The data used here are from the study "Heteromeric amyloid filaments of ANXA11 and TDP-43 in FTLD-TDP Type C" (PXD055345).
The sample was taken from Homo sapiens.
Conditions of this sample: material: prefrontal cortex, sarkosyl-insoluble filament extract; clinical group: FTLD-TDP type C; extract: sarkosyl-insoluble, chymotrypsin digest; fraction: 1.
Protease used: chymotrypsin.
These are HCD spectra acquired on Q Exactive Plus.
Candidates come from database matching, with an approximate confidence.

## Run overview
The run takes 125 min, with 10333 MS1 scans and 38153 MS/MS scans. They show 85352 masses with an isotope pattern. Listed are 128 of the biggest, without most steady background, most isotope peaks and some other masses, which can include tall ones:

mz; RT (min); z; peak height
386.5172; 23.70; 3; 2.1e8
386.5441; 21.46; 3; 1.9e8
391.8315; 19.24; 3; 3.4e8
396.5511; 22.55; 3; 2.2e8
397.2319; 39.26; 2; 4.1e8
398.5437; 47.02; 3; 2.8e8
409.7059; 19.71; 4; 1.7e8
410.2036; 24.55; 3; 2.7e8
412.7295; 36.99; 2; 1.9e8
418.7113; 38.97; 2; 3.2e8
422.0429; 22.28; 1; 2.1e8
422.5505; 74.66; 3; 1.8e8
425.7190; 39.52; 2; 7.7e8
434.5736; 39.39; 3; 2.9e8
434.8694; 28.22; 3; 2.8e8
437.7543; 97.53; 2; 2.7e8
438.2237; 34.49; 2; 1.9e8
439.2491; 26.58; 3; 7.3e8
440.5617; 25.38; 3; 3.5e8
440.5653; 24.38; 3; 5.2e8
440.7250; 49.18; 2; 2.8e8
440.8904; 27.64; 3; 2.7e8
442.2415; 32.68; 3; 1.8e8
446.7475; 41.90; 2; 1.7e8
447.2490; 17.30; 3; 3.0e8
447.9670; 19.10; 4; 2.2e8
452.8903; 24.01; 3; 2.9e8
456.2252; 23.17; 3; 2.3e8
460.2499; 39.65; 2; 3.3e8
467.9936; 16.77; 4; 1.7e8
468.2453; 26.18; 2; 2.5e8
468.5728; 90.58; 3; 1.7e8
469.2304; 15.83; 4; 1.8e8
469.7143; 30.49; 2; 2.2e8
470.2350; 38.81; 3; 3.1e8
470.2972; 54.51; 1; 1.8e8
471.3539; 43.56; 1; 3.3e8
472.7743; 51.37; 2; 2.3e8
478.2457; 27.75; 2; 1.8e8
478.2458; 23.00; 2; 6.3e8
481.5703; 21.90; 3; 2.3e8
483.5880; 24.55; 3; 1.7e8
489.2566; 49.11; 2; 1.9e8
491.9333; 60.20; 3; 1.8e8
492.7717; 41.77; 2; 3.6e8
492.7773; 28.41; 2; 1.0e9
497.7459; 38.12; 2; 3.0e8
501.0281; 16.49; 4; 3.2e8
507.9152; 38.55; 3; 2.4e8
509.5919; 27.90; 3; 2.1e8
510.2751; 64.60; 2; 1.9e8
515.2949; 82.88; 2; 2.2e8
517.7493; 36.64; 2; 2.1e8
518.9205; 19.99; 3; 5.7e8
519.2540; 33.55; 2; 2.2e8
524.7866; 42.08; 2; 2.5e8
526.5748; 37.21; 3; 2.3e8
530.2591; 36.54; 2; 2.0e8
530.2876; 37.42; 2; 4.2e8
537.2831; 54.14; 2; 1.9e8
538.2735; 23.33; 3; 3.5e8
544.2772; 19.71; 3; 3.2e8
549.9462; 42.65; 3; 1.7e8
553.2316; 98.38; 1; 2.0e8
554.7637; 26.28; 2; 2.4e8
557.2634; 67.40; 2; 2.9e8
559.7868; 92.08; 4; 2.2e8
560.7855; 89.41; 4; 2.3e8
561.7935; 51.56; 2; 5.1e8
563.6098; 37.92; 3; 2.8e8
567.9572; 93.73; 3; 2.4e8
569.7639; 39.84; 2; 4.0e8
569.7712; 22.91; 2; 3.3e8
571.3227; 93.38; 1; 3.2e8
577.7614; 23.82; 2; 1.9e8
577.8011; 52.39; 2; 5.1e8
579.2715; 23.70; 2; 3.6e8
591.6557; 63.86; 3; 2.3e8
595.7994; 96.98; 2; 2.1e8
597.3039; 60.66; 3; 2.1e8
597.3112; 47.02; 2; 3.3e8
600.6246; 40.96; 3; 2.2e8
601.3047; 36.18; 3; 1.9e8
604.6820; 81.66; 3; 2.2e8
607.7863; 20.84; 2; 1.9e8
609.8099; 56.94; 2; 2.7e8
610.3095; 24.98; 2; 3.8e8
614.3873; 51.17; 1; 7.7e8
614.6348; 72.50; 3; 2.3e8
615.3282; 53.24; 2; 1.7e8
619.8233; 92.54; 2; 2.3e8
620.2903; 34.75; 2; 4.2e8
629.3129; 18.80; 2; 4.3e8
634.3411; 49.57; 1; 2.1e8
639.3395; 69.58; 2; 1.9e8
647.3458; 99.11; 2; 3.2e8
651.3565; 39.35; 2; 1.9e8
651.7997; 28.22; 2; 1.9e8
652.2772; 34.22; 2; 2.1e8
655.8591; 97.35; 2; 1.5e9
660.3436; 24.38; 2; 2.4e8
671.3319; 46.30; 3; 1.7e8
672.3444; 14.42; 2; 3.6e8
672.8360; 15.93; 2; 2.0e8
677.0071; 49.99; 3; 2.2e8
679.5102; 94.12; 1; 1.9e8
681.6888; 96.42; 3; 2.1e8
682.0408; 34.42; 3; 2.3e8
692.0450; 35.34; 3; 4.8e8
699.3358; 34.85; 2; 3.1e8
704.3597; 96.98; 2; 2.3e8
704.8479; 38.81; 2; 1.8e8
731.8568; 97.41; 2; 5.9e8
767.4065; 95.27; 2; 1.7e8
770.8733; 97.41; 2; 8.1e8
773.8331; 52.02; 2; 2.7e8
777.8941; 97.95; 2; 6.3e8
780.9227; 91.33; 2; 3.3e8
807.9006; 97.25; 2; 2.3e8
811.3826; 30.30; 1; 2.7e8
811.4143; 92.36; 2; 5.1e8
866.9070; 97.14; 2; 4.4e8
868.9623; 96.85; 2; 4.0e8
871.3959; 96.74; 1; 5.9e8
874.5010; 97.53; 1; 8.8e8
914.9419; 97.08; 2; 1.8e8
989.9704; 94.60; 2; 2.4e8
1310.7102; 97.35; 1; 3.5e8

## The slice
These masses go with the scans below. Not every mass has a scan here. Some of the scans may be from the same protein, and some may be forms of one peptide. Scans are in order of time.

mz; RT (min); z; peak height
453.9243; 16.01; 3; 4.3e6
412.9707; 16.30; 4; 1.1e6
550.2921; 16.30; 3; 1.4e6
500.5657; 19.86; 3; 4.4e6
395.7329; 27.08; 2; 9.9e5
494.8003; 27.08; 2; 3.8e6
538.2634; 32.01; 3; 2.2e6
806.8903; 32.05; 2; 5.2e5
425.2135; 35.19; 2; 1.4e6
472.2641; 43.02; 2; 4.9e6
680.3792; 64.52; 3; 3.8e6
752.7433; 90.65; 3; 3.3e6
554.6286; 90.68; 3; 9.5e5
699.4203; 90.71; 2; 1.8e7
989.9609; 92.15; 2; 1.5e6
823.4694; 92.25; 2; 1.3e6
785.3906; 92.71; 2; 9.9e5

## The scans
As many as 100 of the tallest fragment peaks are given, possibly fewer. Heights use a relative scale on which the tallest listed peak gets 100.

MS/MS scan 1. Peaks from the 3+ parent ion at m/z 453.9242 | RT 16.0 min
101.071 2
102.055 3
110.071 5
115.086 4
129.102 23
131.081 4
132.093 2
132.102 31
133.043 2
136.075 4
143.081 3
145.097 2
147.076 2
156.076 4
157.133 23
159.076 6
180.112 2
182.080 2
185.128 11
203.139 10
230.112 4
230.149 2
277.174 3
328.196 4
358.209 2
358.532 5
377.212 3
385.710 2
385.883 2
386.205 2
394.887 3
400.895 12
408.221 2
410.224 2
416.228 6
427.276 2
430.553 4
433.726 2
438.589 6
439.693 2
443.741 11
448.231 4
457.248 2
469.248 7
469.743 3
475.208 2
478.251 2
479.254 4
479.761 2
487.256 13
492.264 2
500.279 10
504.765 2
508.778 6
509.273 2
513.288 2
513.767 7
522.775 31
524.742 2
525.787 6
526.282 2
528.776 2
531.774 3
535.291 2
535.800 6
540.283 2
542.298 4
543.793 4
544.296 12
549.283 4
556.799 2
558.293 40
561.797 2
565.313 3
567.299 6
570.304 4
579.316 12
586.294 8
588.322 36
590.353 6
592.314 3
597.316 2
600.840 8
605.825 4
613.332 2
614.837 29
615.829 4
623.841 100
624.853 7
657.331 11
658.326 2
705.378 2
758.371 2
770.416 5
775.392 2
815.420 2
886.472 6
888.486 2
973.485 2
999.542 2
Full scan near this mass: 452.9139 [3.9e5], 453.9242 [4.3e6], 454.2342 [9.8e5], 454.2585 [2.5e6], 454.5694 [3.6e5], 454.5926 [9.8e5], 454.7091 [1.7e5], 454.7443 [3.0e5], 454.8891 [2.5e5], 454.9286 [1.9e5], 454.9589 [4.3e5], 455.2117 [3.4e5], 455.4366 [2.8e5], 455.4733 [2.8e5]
Ions assigned: y12^2+ = 623.841, y11^2+ = 588.322, y1 = 132.102, b12^2+ = 614.837, a2 = 157.133, b11^2+ = 579.316, y10-17^2+ = 544.296, b2 = 185.128, y2 = 203.139, b9^2+ = 500.279, y6 = 590.353, y12^3+ = 416.228, SA internal = 159.076, b7 = 770.416, b10^2+ = 543.793, b12-18^2+ = 605.825, b6^2+ = 328.196, SAA internal = 230.112, SA-28 internal = 131.081, AA-28 internal = 115.086, b11-18^2+ = 570.304, AA internal = 143.081, b10-17^2+ = 535.291, y7 = 705.378, TK internal = 230.149, b7^2+ = 385.710, AARK internal = 427.276, KSAA internal = 358.209
Sequence: IAARKDDTKSAAL
Conf.: very likely, 95%
Protein: Ankyrin-2 (ANK2, Q01484)

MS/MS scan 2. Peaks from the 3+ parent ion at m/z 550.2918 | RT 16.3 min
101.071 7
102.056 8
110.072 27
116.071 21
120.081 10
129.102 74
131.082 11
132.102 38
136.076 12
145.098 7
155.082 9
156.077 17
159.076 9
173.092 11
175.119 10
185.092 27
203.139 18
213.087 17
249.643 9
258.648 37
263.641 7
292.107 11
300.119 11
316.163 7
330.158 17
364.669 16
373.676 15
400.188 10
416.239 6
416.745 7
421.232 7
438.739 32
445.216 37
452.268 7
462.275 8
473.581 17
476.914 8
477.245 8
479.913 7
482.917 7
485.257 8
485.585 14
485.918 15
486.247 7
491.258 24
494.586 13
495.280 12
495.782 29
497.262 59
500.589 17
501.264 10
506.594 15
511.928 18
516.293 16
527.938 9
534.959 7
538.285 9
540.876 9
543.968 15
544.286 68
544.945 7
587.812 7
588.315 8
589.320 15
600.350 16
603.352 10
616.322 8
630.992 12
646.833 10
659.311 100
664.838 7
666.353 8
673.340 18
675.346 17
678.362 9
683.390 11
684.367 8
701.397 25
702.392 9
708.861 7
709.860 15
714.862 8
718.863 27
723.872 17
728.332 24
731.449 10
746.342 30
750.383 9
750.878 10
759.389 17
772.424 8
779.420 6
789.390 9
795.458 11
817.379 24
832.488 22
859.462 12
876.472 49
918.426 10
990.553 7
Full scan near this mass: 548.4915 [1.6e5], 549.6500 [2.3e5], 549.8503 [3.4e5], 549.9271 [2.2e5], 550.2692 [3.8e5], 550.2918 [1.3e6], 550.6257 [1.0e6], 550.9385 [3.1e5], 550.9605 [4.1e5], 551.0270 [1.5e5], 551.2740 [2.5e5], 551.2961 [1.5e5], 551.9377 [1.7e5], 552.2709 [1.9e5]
Ions assigned: b7 = 659.311, b6 = 544.286, y1 = 132.102, b5 = 445.216, b8 = 746.342, y10^2+ = 495.782, b8-18 = 728.332, b9 = 817.379, y8 = 832.488, b14^2+ = 673.340, y2 = 203.139, b15^2+ = 723.872, b16^2+ = 759.389, b7^2+ = 330.158, b8-18^2+ = 364.669, b8^2+ = 373.676, y15-17^2+ = 709.860, y6 = 603.352, b10 = 918.426, y7 = 731.449, b16-17^2+ = 750.878, b9-18^2+ = 400.188, b16-18^2+ = 750.383, b12^2+ M+1 = 588.315, b15-18^2+ = 714.862, b13^2+ = 616.322, b14-17^2+ = 664.838, b12^2+ = 587.812, y10 = 990.553, b6-18^2+ = 263.641, y9^2+ = 452.268, y8^2+ = 416.745
Sequence: GRGSSVDSATKKGNTAL
Conf.: near certain, 99%
Protein: Ankyrin-2 (ANK2, Q01484)

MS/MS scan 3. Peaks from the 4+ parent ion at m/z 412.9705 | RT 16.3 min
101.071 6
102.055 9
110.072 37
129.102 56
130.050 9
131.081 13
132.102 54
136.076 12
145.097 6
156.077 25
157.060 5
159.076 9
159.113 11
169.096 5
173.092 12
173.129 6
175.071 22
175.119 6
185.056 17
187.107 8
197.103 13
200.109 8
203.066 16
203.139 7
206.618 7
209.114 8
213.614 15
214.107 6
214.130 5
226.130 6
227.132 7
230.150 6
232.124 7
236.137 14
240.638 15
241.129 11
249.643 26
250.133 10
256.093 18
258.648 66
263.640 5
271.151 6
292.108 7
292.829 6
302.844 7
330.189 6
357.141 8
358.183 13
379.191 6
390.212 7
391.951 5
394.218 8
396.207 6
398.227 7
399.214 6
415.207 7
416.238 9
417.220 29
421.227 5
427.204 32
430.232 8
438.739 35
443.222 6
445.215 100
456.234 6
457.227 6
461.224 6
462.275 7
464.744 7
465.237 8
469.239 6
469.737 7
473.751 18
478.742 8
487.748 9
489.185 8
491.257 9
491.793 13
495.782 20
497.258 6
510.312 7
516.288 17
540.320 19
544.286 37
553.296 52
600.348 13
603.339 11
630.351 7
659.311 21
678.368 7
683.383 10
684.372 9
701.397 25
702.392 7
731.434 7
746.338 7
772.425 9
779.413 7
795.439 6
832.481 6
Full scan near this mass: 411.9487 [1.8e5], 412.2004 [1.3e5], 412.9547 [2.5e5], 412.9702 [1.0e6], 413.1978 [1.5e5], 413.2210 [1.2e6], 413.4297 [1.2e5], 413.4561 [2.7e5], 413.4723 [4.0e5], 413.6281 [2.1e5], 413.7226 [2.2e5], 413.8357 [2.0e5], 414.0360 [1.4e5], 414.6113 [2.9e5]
Same neutral mass as scan 2, at another charge and at about the same time. Recurring here: that scan's b7, b8, y1, y2, y6, y7, y8 and y10^2+.
Ions assigned: b5 = 445.215, y1 = 132.102, y11^2+ = 553.296, b6 = 544.286, b5-18 = 427.204, a5 = 417.220, b7 = 659.311, y10^2+ = 495.782, a6 = 516.288, b4 = 358.183, b2-17 = 197.103, y6 = 603.339, y2 = 203.139, b8 = 746.338, y7 = 731.434, y8 = 832.481, b3 = 271.151, b5-18^2+ = 214.107, a4 = 330.189, b6-18^2+ = 263.640, b2 = 214.130
Sequence: GRGSSVDSATKKGNTAL
Conf.: near certain, 99%
Protein: Ankyrin-2 (ANK2, Q01484)

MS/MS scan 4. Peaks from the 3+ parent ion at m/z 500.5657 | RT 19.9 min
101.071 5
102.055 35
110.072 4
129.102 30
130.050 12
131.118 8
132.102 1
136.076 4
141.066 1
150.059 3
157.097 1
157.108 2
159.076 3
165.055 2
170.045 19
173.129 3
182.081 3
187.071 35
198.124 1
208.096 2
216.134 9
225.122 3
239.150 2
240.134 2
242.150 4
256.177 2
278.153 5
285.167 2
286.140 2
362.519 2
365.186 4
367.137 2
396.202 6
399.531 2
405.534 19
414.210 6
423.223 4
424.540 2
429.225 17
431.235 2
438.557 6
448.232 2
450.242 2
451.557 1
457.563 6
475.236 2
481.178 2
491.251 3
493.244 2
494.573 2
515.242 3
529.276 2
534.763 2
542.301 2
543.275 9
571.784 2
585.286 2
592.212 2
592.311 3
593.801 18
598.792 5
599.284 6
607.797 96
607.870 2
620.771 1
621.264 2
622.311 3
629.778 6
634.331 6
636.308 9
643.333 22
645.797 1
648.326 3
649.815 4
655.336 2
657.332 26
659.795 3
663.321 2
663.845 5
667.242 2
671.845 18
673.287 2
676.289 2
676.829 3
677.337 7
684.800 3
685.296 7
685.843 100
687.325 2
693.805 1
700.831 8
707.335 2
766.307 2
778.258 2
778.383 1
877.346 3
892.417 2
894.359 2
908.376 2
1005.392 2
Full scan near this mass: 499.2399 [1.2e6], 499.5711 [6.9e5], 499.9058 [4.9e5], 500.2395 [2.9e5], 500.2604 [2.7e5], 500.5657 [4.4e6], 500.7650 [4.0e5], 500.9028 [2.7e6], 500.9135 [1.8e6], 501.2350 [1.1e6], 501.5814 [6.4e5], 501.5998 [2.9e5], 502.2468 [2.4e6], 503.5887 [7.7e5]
Ions assigned: y12-17^2+ = 685.296, y11^2+ = 629.778, y2 = 278.153, Imm-Q = 101.071, b2 = 242.150, y3 = 365.186, Imm-H = 110.072, y1 = 150.059, y5 = 592.311, y9^2+ = 515.242, y12-18^2+ = 684.800, b2-17 = 225.122, y11-17^2+ = 621.264, y8 = 892.417, y4 = 493.244, b8 = 908.376, p-18^3+ = 494.573, y6 = 707.335, y4-18 = 475.236, y11-18^2+ = 620.771, y7 = 778.383, y12^2+ = 693.805
Sequence: LQNDHNADVQSKM
Conf.: very likely, 90%
Protein: Ankyrin-2 (ANK2, Q01484)

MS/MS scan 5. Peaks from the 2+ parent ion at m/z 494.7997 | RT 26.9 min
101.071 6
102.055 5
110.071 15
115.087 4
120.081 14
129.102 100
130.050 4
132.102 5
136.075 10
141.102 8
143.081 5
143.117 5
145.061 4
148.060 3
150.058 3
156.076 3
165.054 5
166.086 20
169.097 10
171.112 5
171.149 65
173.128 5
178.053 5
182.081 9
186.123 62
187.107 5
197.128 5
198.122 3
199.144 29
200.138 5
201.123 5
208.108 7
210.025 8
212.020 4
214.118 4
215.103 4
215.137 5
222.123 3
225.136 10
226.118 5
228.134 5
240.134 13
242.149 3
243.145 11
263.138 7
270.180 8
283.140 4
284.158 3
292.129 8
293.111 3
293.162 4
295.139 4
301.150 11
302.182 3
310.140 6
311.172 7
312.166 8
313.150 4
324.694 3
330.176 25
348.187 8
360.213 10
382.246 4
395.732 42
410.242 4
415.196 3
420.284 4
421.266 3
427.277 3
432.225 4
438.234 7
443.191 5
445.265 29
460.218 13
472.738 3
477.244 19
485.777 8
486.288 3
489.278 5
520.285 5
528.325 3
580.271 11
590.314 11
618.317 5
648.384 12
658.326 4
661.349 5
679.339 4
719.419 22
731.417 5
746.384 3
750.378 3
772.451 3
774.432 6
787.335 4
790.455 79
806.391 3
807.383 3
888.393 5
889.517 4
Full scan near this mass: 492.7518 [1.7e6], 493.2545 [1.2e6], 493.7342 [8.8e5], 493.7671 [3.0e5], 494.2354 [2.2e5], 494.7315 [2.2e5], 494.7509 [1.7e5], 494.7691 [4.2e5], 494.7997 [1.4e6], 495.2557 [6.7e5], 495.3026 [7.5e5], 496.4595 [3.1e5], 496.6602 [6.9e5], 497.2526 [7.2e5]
Ions assigned: y7 = 790.455, a2 = 171.149, y7^2+ = 395.732, b2 = 199.144, y8^2+ = 445.265, y6 = 719.419, y1 = 166.086, Imm-F = 120.081, y5 = 648.384, y6^2+ = 360.213, b3 = 270.180, y2 = 263.138, y4 = 520.285, y8 = 889.517, y5^2+ = 324.694, p-17^2+ = 486.288, VAA internal = 242.149, y7-18 = 772.451, AAKR internal = 427.277
Sequence: VVAAKRTPF
Conf.: near certain, 99%
Protein: 3-ketoacyl-CoA thiolase, mitochondrial (ACAA2, P42765)

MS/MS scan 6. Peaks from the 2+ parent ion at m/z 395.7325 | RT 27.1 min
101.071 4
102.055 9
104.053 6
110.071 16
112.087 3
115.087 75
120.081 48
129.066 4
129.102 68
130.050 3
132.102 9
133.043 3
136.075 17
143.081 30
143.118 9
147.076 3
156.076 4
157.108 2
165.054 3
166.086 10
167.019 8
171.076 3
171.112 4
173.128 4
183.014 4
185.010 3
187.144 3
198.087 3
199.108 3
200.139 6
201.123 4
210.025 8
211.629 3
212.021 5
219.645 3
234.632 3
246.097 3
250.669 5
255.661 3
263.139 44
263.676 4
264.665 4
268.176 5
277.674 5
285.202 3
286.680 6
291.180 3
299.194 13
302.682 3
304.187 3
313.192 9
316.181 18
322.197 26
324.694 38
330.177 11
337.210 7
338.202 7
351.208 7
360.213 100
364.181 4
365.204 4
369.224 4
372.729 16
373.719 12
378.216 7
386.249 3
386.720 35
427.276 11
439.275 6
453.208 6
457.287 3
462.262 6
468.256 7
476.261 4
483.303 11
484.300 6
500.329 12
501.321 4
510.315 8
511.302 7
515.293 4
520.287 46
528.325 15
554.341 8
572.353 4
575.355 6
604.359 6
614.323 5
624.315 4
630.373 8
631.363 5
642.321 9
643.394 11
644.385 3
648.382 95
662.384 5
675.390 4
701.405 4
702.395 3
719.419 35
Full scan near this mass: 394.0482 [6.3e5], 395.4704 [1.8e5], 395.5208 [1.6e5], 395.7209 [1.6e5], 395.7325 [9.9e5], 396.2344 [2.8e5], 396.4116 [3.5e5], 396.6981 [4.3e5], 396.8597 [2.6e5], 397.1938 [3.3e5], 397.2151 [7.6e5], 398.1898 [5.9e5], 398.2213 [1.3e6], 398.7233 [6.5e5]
Compared with scan 5, this peptide measures about 198.13 Da lighter. The two peak together, so the shorter may have broken off the longer in the ion source. Recurring here: scan 5's y1, y2, y4, y5, y5^2+, y6 and y6^2+.
Ions assigned: y6^2+ = 360.213, y5 = 648.382, a2 = 115.087, Imm-F = 120.081, y4 = 520.287, y2 = 263.139, y5^2+ = 324.694, y6 = 719.419, b2 = 143.081, y5-17^2+ = 316.181, b5 = 528.325, a5 = 500.329, KRTP internal = 483.303, b4 = 427.276, y1 = 166.086, b6^2+ = 313.192, b5-18 = 510.315, y5-18 = 630.373, y6-18^2+ = 351.208, b5-17 = 511.302, AK internal = 200.139, b5^2+ = 264.665, y6-18 = 701.405, TP-28 internal = 171.112, KR internal = 285.202, y6-17 = 702.395, AKRT internal = 457.287, TP internal = 199.108, b6-18^2+ = 304.187, b5-18^2+ = 255.661, Imm-R-17 = 112.087, KRT internal = 386.249
Sequence: AAKRTPF
Conf.: near certain, 99%
Protein: 3-ketoacyl-CoA thiolase, mitochondrial (ACAA2, P42765)

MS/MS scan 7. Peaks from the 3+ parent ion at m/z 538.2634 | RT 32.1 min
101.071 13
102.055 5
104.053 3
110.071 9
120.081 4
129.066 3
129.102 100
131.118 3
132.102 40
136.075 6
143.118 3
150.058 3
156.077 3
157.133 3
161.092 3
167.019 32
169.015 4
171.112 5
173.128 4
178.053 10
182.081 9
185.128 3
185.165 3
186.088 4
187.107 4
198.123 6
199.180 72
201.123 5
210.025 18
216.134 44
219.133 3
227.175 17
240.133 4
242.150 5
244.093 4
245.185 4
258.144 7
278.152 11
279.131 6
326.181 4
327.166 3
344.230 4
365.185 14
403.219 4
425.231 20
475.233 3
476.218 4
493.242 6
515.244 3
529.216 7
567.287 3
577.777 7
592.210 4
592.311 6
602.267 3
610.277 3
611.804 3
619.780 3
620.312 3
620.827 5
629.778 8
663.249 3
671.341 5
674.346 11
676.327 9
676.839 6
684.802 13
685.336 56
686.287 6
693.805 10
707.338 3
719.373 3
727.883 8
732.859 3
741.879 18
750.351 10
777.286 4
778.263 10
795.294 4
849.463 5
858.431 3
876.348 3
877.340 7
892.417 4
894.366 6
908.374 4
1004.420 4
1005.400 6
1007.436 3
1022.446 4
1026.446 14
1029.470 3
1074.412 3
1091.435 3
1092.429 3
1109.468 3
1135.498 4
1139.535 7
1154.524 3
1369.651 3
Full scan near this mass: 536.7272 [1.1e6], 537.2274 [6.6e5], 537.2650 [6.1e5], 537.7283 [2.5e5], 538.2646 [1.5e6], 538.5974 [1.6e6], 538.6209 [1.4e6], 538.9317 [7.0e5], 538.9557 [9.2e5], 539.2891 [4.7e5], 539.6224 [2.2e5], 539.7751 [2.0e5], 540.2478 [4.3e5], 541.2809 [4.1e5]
Relative to scan 4, the neutral mass is about 113.09 Da heavier. Shared peaks include that scan's y3, y4, y5, y6, y8, y9^2+, y11^2+ and y12^2+.
Ions assigned: a2 = 199.180, b2 = 227.175, y3 = 365.185, y12-18^2+ = 684.802, Imm-Q = 101.071, y2 = 278.152, y12^2+ = 693.805, y13^2+ = 750.351, Imm-H = 110.071, y11^2+ = 629.778, y4 = 493.242, y5 = 592.311, y8 = 892.417, y4-17 = 476.218, Imm-M = 104.053, y9 = 1029.470, y6 = 707.338, y4-18 = 475.233, y1 = 150.058, y9^2+ = 515.244
Sequence: LLQNDHNADVQSKM
Conf.: near certain, 99%
Protein: Ankyrin-2 (ANK2, Q01484)

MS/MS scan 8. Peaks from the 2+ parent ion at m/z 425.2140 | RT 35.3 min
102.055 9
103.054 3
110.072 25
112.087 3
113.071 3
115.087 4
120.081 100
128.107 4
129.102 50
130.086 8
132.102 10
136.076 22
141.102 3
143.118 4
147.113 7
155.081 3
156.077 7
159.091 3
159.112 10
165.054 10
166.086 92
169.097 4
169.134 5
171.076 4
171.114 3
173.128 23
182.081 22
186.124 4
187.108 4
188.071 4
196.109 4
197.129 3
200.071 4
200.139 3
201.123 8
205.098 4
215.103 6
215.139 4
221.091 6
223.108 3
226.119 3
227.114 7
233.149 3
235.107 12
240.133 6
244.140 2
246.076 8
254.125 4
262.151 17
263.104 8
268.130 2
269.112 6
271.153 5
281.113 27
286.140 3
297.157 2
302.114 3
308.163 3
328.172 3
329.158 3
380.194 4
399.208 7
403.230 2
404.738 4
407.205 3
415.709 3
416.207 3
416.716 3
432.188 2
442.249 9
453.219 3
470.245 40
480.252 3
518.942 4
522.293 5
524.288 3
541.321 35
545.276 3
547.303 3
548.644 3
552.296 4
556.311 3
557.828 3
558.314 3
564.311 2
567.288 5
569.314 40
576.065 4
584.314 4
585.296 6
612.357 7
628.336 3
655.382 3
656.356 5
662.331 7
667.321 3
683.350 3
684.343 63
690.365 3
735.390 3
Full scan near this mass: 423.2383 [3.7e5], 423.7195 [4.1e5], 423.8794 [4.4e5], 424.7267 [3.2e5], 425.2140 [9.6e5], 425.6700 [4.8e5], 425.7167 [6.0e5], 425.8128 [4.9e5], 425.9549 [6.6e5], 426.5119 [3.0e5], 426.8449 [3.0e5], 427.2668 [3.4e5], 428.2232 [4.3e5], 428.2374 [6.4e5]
Ions assigned: Imm-F = 120.081, y1 = 166.086, b7 = 684.343, b6 = 569.314, b5 = 470.245, a6 = 541.321, y2 = 281.113, a5 = 442.249, y2-18 = 263.104, b4 = 399.208, b5-17^2+ = 227.114, VD internal = 215.103, b2 = 271.153, VD-28 internal = 187.108, AV-28 internal = 143.118, b6-17 = 552.296, b2-17 = 254.125, p-18^2+ = 416.207, b5-17 = 453.219, b7-17 = 667.321, AV internal = 171.114, Imm-R-17 = 112.087, AVD internal = 286.140, b3 = 328.172
Sequence: NRGAAVDF
Conf.: near certain, 99%
Protein: Ankyrin-2 (ANK2, Q01484)

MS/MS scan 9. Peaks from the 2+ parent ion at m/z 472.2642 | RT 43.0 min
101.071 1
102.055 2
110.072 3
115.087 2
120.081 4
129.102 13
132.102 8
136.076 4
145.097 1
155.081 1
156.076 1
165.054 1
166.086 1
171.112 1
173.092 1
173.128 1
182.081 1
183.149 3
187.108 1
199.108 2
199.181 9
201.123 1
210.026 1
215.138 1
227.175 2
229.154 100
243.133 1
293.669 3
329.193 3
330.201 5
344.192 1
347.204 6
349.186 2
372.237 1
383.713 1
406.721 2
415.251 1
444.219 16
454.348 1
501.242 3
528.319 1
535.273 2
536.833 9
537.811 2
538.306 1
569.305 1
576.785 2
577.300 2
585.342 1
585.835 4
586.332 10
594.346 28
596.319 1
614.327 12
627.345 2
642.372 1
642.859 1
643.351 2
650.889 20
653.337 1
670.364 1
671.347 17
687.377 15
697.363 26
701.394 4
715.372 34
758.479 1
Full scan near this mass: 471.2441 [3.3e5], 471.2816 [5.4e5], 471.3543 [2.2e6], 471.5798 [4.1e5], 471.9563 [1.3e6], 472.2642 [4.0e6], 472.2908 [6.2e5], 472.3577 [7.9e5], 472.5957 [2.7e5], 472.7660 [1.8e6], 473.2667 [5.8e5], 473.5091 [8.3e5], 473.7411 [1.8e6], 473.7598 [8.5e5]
Ions assigned: y2 = 229.154, b7 = 715.372, b7-18 = 697.363, b4 = 444.219, a7 = 687.377, b6 = 614.327, a6 = 586.332, y1 = 132.102, y3 = 330.201, b3 = 329.193, b5 = 501.242, TP internal = 199.108, b8^2+ = 406.721, b7-18^2+ = 349.186, b2 = 173.092, b2-18 = 155.081, a2 = 145.097, b6-18 = 596.319, GI internal = 171.112, IT internal = 215.138
Sequence: TARN[Deamidated]GITPL
Conf.: near certain, 99%
Protein: Ankyrin-2 (ANK2, Q01484)

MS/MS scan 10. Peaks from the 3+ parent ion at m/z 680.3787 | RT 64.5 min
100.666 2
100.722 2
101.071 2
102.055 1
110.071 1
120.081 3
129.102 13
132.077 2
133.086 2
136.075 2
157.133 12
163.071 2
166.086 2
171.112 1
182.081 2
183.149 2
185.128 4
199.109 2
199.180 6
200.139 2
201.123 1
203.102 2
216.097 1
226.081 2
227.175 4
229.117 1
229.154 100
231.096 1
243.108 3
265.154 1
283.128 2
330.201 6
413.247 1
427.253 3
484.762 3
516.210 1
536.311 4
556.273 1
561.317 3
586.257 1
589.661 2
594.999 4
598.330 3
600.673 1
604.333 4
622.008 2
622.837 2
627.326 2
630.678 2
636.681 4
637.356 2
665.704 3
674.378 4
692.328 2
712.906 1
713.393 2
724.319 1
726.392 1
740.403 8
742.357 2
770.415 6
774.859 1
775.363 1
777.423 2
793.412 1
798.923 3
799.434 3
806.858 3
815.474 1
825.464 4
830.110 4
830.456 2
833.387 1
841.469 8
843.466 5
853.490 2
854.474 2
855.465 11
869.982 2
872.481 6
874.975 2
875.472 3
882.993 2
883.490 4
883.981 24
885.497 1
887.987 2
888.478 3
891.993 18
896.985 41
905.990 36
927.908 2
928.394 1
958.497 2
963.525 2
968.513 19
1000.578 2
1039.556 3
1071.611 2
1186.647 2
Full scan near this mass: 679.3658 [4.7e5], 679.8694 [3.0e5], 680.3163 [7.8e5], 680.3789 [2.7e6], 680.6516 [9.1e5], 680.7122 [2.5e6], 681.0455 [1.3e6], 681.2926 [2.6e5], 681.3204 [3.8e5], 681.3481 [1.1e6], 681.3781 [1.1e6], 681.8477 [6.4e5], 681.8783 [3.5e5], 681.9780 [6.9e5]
Ions assigned: y2 = 229.154, b17-18^2+ = 896.985, b17^2+ = 905.990, b9 = 968.513, b16^2+ = 855.465, b7 = 740.403, y3 = 330.201, b14^2+ = 770.415, a2 = 199.180, y8 = 872.481, y10^2+ = 536.311, p-18^3+ = 674.378, b2 = 227.175, GGQ internal = 243.108, b10 = 1039.556, b15^2+ = 798.923, b9^2+ = 484.762, y8-18 = 854.474, b8 = 853.490, y18^2+ = 963.525, TP internal = 199.109, y9 = 1000.578, y11 = 1186.647, y10 = 1071.611, Imm-Q = 101.071, AK internal = 200.139, LD-28 internal = 201.123, GL internal = 171.112, b13^2+ = 712.906, LD internal = 229.117
Sequence: LLDRGGQIDAKTRDGLTPL
Conf.: near certain, 99%
Protein: Ankyrin-2 (ANK2, Q01484)

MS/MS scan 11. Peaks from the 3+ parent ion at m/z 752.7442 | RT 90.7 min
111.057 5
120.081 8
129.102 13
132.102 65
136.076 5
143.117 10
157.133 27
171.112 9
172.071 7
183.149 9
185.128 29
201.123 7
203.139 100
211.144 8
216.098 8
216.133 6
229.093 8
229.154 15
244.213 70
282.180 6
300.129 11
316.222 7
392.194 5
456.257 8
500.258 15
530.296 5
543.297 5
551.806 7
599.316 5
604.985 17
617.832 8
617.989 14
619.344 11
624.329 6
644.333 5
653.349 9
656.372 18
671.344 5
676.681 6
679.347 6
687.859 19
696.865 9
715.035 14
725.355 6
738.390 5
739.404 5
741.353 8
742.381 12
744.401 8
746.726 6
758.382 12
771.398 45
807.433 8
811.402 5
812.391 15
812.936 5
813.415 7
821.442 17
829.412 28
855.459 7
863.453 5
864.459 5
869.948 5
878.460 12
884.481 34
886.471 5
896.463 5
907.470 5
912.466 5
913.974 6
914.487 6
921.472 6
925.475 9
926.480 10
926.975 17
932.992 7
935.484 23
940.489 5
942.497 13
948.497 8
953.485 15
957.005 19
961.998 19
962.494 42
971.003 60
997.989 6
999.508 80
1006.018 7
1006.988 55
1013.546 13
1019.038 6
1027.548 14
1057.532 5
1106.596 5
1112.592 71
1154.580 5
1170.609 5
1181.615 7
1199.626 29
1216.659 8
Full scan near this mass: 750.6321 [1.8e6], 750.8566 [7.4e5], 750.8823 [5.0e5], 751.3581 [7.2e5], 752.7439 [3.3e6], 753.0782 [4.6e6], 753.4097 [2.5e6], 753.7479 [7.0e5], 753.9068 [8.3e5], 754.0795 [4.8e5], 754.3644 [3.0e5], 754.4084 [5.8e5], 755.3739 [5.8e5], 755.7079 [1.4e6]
Ions assigned: y2 = 203.139, b9 = 999.508, b10 = 1112.592, y1 = 132.102, b19^2+ = 971.003, b7 = 771.398, b19-17^2+ = 962.494, b8 = 884.481, y2-18 = 185.128, b11 = 1199.626, b18^2+ = 935.484, b19-18^2+ = 961.998, b6 = 656.372, b15^2+ = 821.442, b18-17^2+ = 926.975, b9^2+ = 500.258, b20^2+ = 1027.548, b16^2+ = 878.460, NGGA internal = 300.129, a2 = 143.117, b18-18^2+ = 926.480, b2 = 171.112, b4 = 456.257, TN internal = 216.098, NGG internal = 229.093, y3 = 316.222, b11-18 = 1181.615, SL internal = 201.123, NG internal = 172.071, b20-17^2+ = 1019.038, SK internal = 216.133, b16-17^2+ = 869.948, b15-17^2+ = 812.936
Sequence: AVERSLDLDISKTNVNGGAIAL
Conf.: near certain, 99%
Protein: 3-ketoacyl-CoA thiolase, mitochondrial (ACAA2, P42765)

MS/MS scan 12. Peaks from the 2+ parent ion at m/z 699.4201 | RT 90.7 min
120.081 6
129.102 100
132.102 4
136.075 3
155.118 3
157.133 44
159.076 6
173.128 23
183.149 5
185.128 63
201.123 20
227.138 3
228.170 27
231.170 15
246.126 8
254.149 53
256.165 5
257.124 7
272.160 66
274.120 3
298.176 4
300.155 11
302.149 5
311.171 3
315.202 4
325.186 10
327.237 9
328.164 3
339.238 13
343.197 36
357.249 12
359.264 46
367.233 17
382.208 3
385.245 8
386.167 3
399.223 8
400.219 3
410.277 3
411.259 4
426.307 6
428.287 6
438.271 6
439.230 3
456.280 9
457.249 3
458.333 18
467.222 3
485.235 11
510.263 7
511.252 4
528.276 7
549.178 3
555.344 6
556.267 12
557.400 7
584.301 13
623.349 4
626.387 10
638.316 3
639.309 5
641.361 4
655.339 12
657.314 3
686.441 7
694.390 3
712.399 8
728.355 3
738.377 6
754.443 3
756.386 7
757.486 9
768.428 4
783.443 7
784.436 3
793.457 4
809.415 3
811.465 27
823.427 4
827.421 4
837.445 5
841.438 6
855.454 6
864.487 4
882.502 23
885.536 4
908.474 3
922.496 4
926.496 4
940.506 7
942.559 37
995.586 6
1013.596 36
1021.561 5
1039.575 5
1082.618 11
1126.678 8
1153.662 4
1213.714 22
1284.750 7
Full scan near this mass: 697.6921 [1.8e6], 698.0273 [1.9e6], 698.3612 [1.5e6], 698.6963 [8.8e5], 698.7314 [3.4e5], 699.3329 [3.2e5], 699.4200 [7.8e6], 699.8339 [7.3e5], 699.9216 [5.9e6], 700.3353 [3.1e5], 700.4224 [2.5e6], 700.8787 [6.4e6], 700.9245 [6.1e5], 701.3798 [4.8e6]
Ions assigned: b3 = 272.160, b2 = 185.128, b3-18 = 254.149, y3 = 359.264, a2 = 157.133, y9 = 942.559, ASLA internal = 343.197, y10 = 1013.596, VK internal = 228.170, SL-28 internal = 173.128, y12 = 1213.714, SL internal = 201.123, y4 = 458.333, b4-18 = 367.233, y2 = 231.170, a4 = 357.249, AEV internal = 300.155, y7 = 757.486, VVK internal = 327.237, b5 = 456.280, y11 = 1126.678, b8 = 712.399, AEVV internal = 399.223, b4 = 385.245, y5 = 557.400, AGQ internal = 257.124, y6 = 686.441, y13 = 1284.750, b10 = 940.506, y10-18 = 995.586, b5-18 = 438.271, b9 = 841.438, VVKV internal = 426.307, AS internal = 159.076, a5 = 428.287, b11-18 = 1021.561, b11 = 1039.575, b10-18 = 922.496, y1 = 132.102, b7 = 641.361, y8 = 885.536, b9-18 = 823.427, b7-18 = 623.349, b8-18 = 694.390, GQAE internal = 386.167
Sequence: IASLAGQAEVVKVL
Conf.: near certain, 99%
Protein: Ankyrin-2 (ANK2, Q01484) (or a close relative)

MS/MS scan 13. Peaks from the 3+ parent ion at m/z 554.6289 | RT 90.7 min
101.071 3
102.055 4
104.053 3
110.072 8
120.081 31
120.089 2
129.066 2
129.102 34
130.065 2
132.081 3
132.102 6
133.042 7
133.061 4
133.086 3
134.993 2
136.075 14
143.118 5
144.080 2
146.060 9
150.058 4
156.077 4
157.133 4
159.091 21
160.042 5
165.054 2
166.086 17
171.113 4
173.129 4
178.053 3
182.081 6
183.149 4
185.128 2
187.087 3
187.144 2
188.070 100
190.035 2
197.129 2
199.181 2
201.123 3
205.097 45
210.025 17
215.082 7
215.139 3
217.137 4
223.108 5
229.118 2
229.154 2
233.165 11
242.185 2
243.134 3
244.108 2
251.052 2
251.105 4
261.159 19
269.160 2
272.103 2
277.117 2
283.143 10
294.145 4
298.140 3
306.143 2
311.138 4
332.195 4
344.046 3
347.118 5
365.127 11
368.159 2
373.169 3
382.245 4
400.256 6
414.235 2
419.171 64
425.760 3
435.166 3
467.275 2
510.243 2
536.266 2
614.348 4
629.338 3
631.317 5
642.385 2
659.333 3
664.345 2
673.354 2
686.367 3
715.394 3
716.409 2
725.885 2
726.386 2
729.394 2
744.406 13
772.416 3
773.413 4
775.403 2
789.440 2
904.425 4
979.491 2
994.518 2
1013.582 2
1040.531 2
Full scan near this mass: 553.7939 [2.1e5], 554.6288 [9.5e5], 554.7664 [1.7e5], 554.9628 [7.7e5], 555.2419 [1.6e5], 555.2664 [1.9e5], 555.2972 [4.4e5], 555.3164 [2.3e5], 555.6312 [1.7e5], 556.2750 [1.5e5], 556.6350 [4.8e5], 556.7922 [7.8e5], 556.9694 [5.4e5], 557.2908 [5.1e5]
Ions assigned: y1 = 205.097, Imm-W = 159.091, b4 = 400.256, Imm-E = 102.055, b4-18 = 382.245, b8 = 772.416, b7 = 659.333, y1-18 = 187.087, b12^2+ = 629.338, b3-18 = 269.160, b13-17^2+ = 664.345, b14^2+ = 729.394
Sequence: GTKLGSDIKLEDSLW
Conf.: very likely, 90%
Protein: 3-ketoacyl-CoA thiolase, mitochondrial (ACAA2, P42765)

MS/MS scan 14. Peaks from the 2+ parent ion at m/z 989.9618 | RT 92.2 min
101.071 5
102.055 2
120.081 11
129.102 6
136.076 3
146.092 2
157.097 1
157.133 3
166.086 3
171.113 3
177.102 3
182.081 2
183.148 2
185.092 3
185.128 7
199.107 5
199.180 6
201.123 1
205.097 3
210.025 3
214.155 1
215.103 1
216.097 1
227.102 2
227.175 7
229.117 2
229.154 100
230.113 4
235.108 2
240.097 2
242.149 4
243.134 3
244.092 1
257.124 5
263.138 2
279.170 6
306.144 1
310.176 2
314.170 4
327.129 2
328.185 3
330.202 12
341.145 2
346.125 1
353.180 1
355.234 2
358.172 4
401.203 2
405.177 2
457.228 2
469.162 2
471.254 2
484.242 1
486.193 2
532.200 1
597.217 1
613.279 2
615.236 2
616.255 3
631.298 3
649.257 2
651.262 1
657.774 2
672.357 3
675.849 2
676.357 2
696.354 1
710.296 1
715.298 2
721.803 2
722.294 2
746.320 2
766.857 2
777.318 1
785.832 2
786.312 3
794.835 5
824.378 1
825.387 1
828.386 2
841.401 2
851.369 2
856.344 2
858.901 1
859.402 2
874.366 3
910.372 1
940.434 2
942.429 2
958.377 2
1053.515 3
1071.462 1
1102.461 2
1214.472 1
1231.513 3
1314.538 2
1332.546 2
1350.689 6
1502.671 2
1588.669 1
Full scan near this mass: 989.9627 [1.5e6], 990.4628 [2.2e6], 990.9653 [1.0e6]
Ions assigned: y2 = 229.154, y3 = 330.202, Imm-F = 120.081, b2 = 227.175, a2 = 199.180, TP internal = 199.107, Imm-Q = 101.071, GF-28 internal = 177.102, GF internal = 205.097, LE internal = 243.134, TP-28 internal = 171.113, b8 = 841.401, Imm-E = 102.055, b15 = 1502.671, b8-17 M+1 = 825.387, GFT internal = 306.144, b8-17 = 824.378, QS internal = 216.097, N[Deamidated]GA internal = 244.092, TED internal = 346.125
Sequence: LLEN[Deamidated]GANQSTATEDGFTPL
Conf.: likely, 65%
Competing matches: LLENGAN[Deamidated]QSTATEDGFTPL (long shot, 5%); LLENGANQ[Deamidated]STATEDGFTPL (long shot, 5%)
These differ only in where the modification sits.
Protein: Ankyrin-2 (ANK2, Q01484), if the peptide is right

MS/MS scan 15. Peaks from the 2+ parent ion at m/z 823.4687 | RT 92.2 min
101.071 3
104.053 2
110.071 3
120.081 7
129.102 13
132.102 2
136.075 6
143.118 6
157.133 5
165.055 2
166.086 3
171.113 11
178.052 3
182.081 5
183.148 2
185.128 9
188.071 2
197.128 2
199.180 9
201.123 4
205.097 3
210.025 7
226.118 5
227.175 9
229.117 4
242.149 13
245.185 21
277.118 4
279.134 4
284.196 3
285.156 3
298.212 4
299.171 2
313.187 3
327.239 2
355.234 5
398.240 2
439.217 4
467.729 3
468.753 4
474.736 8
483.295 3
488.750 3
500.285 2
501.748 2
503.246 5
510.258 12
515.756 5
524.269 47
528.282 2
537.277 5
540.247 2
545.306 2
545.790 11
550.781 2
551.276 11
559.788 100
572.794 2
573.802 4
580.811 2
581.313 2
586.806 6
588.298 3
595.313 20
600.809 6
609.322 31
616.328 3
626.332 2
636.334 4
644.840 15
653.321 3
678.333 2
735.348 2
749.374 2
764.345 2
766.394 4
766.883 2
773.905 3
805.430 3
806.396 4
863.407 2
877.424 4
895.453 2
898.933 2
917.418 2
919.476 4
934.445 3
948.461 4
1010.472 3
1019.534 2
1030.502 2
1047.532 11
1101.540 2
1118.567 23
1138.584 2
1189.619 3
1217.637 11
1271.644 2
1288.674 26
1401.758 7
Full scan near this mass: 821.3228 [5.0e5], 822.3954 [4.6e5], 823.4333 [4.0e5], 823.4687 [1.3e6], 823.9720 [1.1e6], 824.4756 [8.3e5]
Ions assigned: b11^2+ = 559.788, b10^2+ = 524.269, b12^2+ = 609.322, b13 = 1288.674, b11 = 1118.567, y2 = 245.185, b13^2+ = 644.840, b3 = 242.149, b11-17^2+ = 551.276, b12 = 1217.637, b2 = 171.113, b10 = 1047.532, AL internal = 185.128, y2-18 = 227.175, b14 = 1401.758, b12-17^2+ = 600.809, a2 = 143.118, AL-28 internal = 157.133, b4 = 355.234, b10-17^2+ = 515.756, b9 = 919.476, AIL internal = 298.212, Imm-Q = 101.071, b5 = 483.295, Imm-H = 110.071, VAL internal = 284.196, b8 = 805.430, ALQ internal = 313.187, a4 = 327.239, a10 = 1019.534, QAV internal = 299.171, b11-17 = 1101.540, y1 = 132.102, b10-17 = 1030.502, b13-17 = 1271.644, b11-18^2+ = 550.781
Sequence: AVALQQGHNQAVAILL
Conf.: near certain, 99%
Protein: Ankyrin-2 (ANK2, Q01484)

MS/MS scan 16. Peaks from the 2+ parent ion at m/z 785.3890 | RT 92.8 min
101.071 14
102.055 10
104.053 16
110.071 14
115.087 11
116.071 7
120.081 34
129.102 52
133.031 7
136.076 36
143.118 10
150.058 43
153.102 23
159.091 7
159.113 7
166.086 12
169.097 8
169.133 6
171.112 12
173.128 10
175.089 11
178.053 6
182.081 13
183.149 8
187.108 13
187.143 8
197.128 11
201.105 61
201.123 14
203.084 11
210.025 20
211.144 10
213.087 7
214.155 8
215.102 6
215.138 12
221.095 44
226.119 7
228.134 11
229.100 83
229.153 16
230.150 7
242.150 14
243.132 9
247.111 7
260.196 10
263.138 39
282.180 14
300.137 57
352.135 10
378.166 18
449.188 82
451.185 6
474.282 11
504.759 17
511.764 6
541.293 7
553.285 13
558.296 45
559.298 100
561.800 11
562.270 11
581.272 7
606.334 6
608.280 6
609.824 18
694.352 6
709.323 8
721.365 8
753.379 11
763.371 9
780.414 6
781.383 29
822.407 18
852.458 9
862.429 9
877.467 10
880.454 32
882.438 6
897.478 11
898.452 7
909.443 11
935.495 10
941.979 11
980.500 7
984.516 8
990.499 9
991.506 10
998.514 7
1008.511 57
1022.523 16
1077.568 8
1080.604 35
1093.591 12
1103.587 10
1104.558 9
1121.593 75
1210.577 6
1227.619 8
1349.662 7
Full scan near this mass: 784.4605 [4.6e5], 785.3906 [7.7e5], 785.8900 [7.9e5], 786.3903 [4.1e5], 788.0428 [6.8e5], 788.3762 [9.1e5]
Ions assigned: y4 = 449.188, b10 = 1121.593, PMA internal = 300.137, b9 = 1008.511, y2 = 221.095, y1 = 150.058, b8 = 880.454, b7 = 781.383, b11^2+ = 609.824, b9^2+ = 504.759, Imm-M = 104.053, b3-18 = 282.180, Imm-Q = 101.071, Imm-H = 110.071, b2 = 187.108, a10 = 1093.591, y5 = 562.270, y2-18 = 203.084, b10-18 = 1103.587, y3 = 352.135, b9-18 M+1 = 991.506, a8 = 852.458, b9-18 = 990.499, b10-17 = 1104.558, b7-18 = 763.371, b2-18 = 169.097, a2 = 159.113
Sequence: VSLTDQHVQLPMAM
Conf.: near certain, 99%
Protein: 3-ketoacyl-CoA thiolase, mitochondrial (ACAA2, P42765)

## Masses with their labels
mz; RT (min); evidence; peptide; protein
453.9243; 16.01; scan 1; IAARKDDTKSAAL; ANK2
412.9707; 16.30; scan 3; GRGSSVDSATKKGNTAL; ANK2
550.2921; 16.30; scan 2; GRGSSVDSATKKGNTAL; ANK2
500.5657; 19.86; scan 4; LQNDHNADVQSKM; ANK2
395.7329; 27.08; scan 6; AAKRTPF; ACAA2
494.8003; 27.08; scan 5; VVAAKRTPF; ACAA2
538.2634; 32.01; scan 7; LLQNDHNADVQSKM; ANK2
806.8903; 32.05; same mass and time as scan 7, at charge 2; LLQNDHNADVQSKM; ANK2
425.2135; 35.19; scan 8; NRGAAVDF; ANK2
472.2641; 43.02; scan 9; TARN[Deamidated]GITPL; ANK2
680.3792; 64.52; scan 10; LLDRGGQIDAKTRDGLTPL; ANK2
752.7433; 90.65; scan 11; AVERSLDLDISKTNVNGGAIAL; ACAA2
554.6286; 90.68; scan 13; GTKLGSDIKLEDSLW; ACAA2
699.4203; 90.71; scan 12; IASLAGQAEVVKVL; ANK2 (or a close relative)
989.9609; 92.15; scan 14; LLEN[Deamidated]GANQSTATEDGFTPL (uncertain); ANK2, if the peptide is right
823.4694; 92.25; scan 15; AVALQQGHNQAVAILL; ANK2
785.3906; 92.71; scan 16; VSLTDQHVQLPMAM; ACAA2

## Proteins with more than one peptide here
- Scans 1, 2, 3, 4, 7, 8, 9, 10, 12 and 15: 9 peptides of Ankyrin-2 (ANK2, Q01484). These scans cover residues 85-101, 103-116, 168-183, 198-224, 254-270 and 285-303 of its 3957 residues. 1 of the peptides could also come from a close relative. Scan 14 may belong here too.
- Scans 5, 6, 11, 13 and 16: 5 peptides of 3-ketoacyl-CoA thiolase, mitochondrial (ACAA2, P42765). These scans cover residues 9-17, 135-163 and 329-350 of its 397 residues.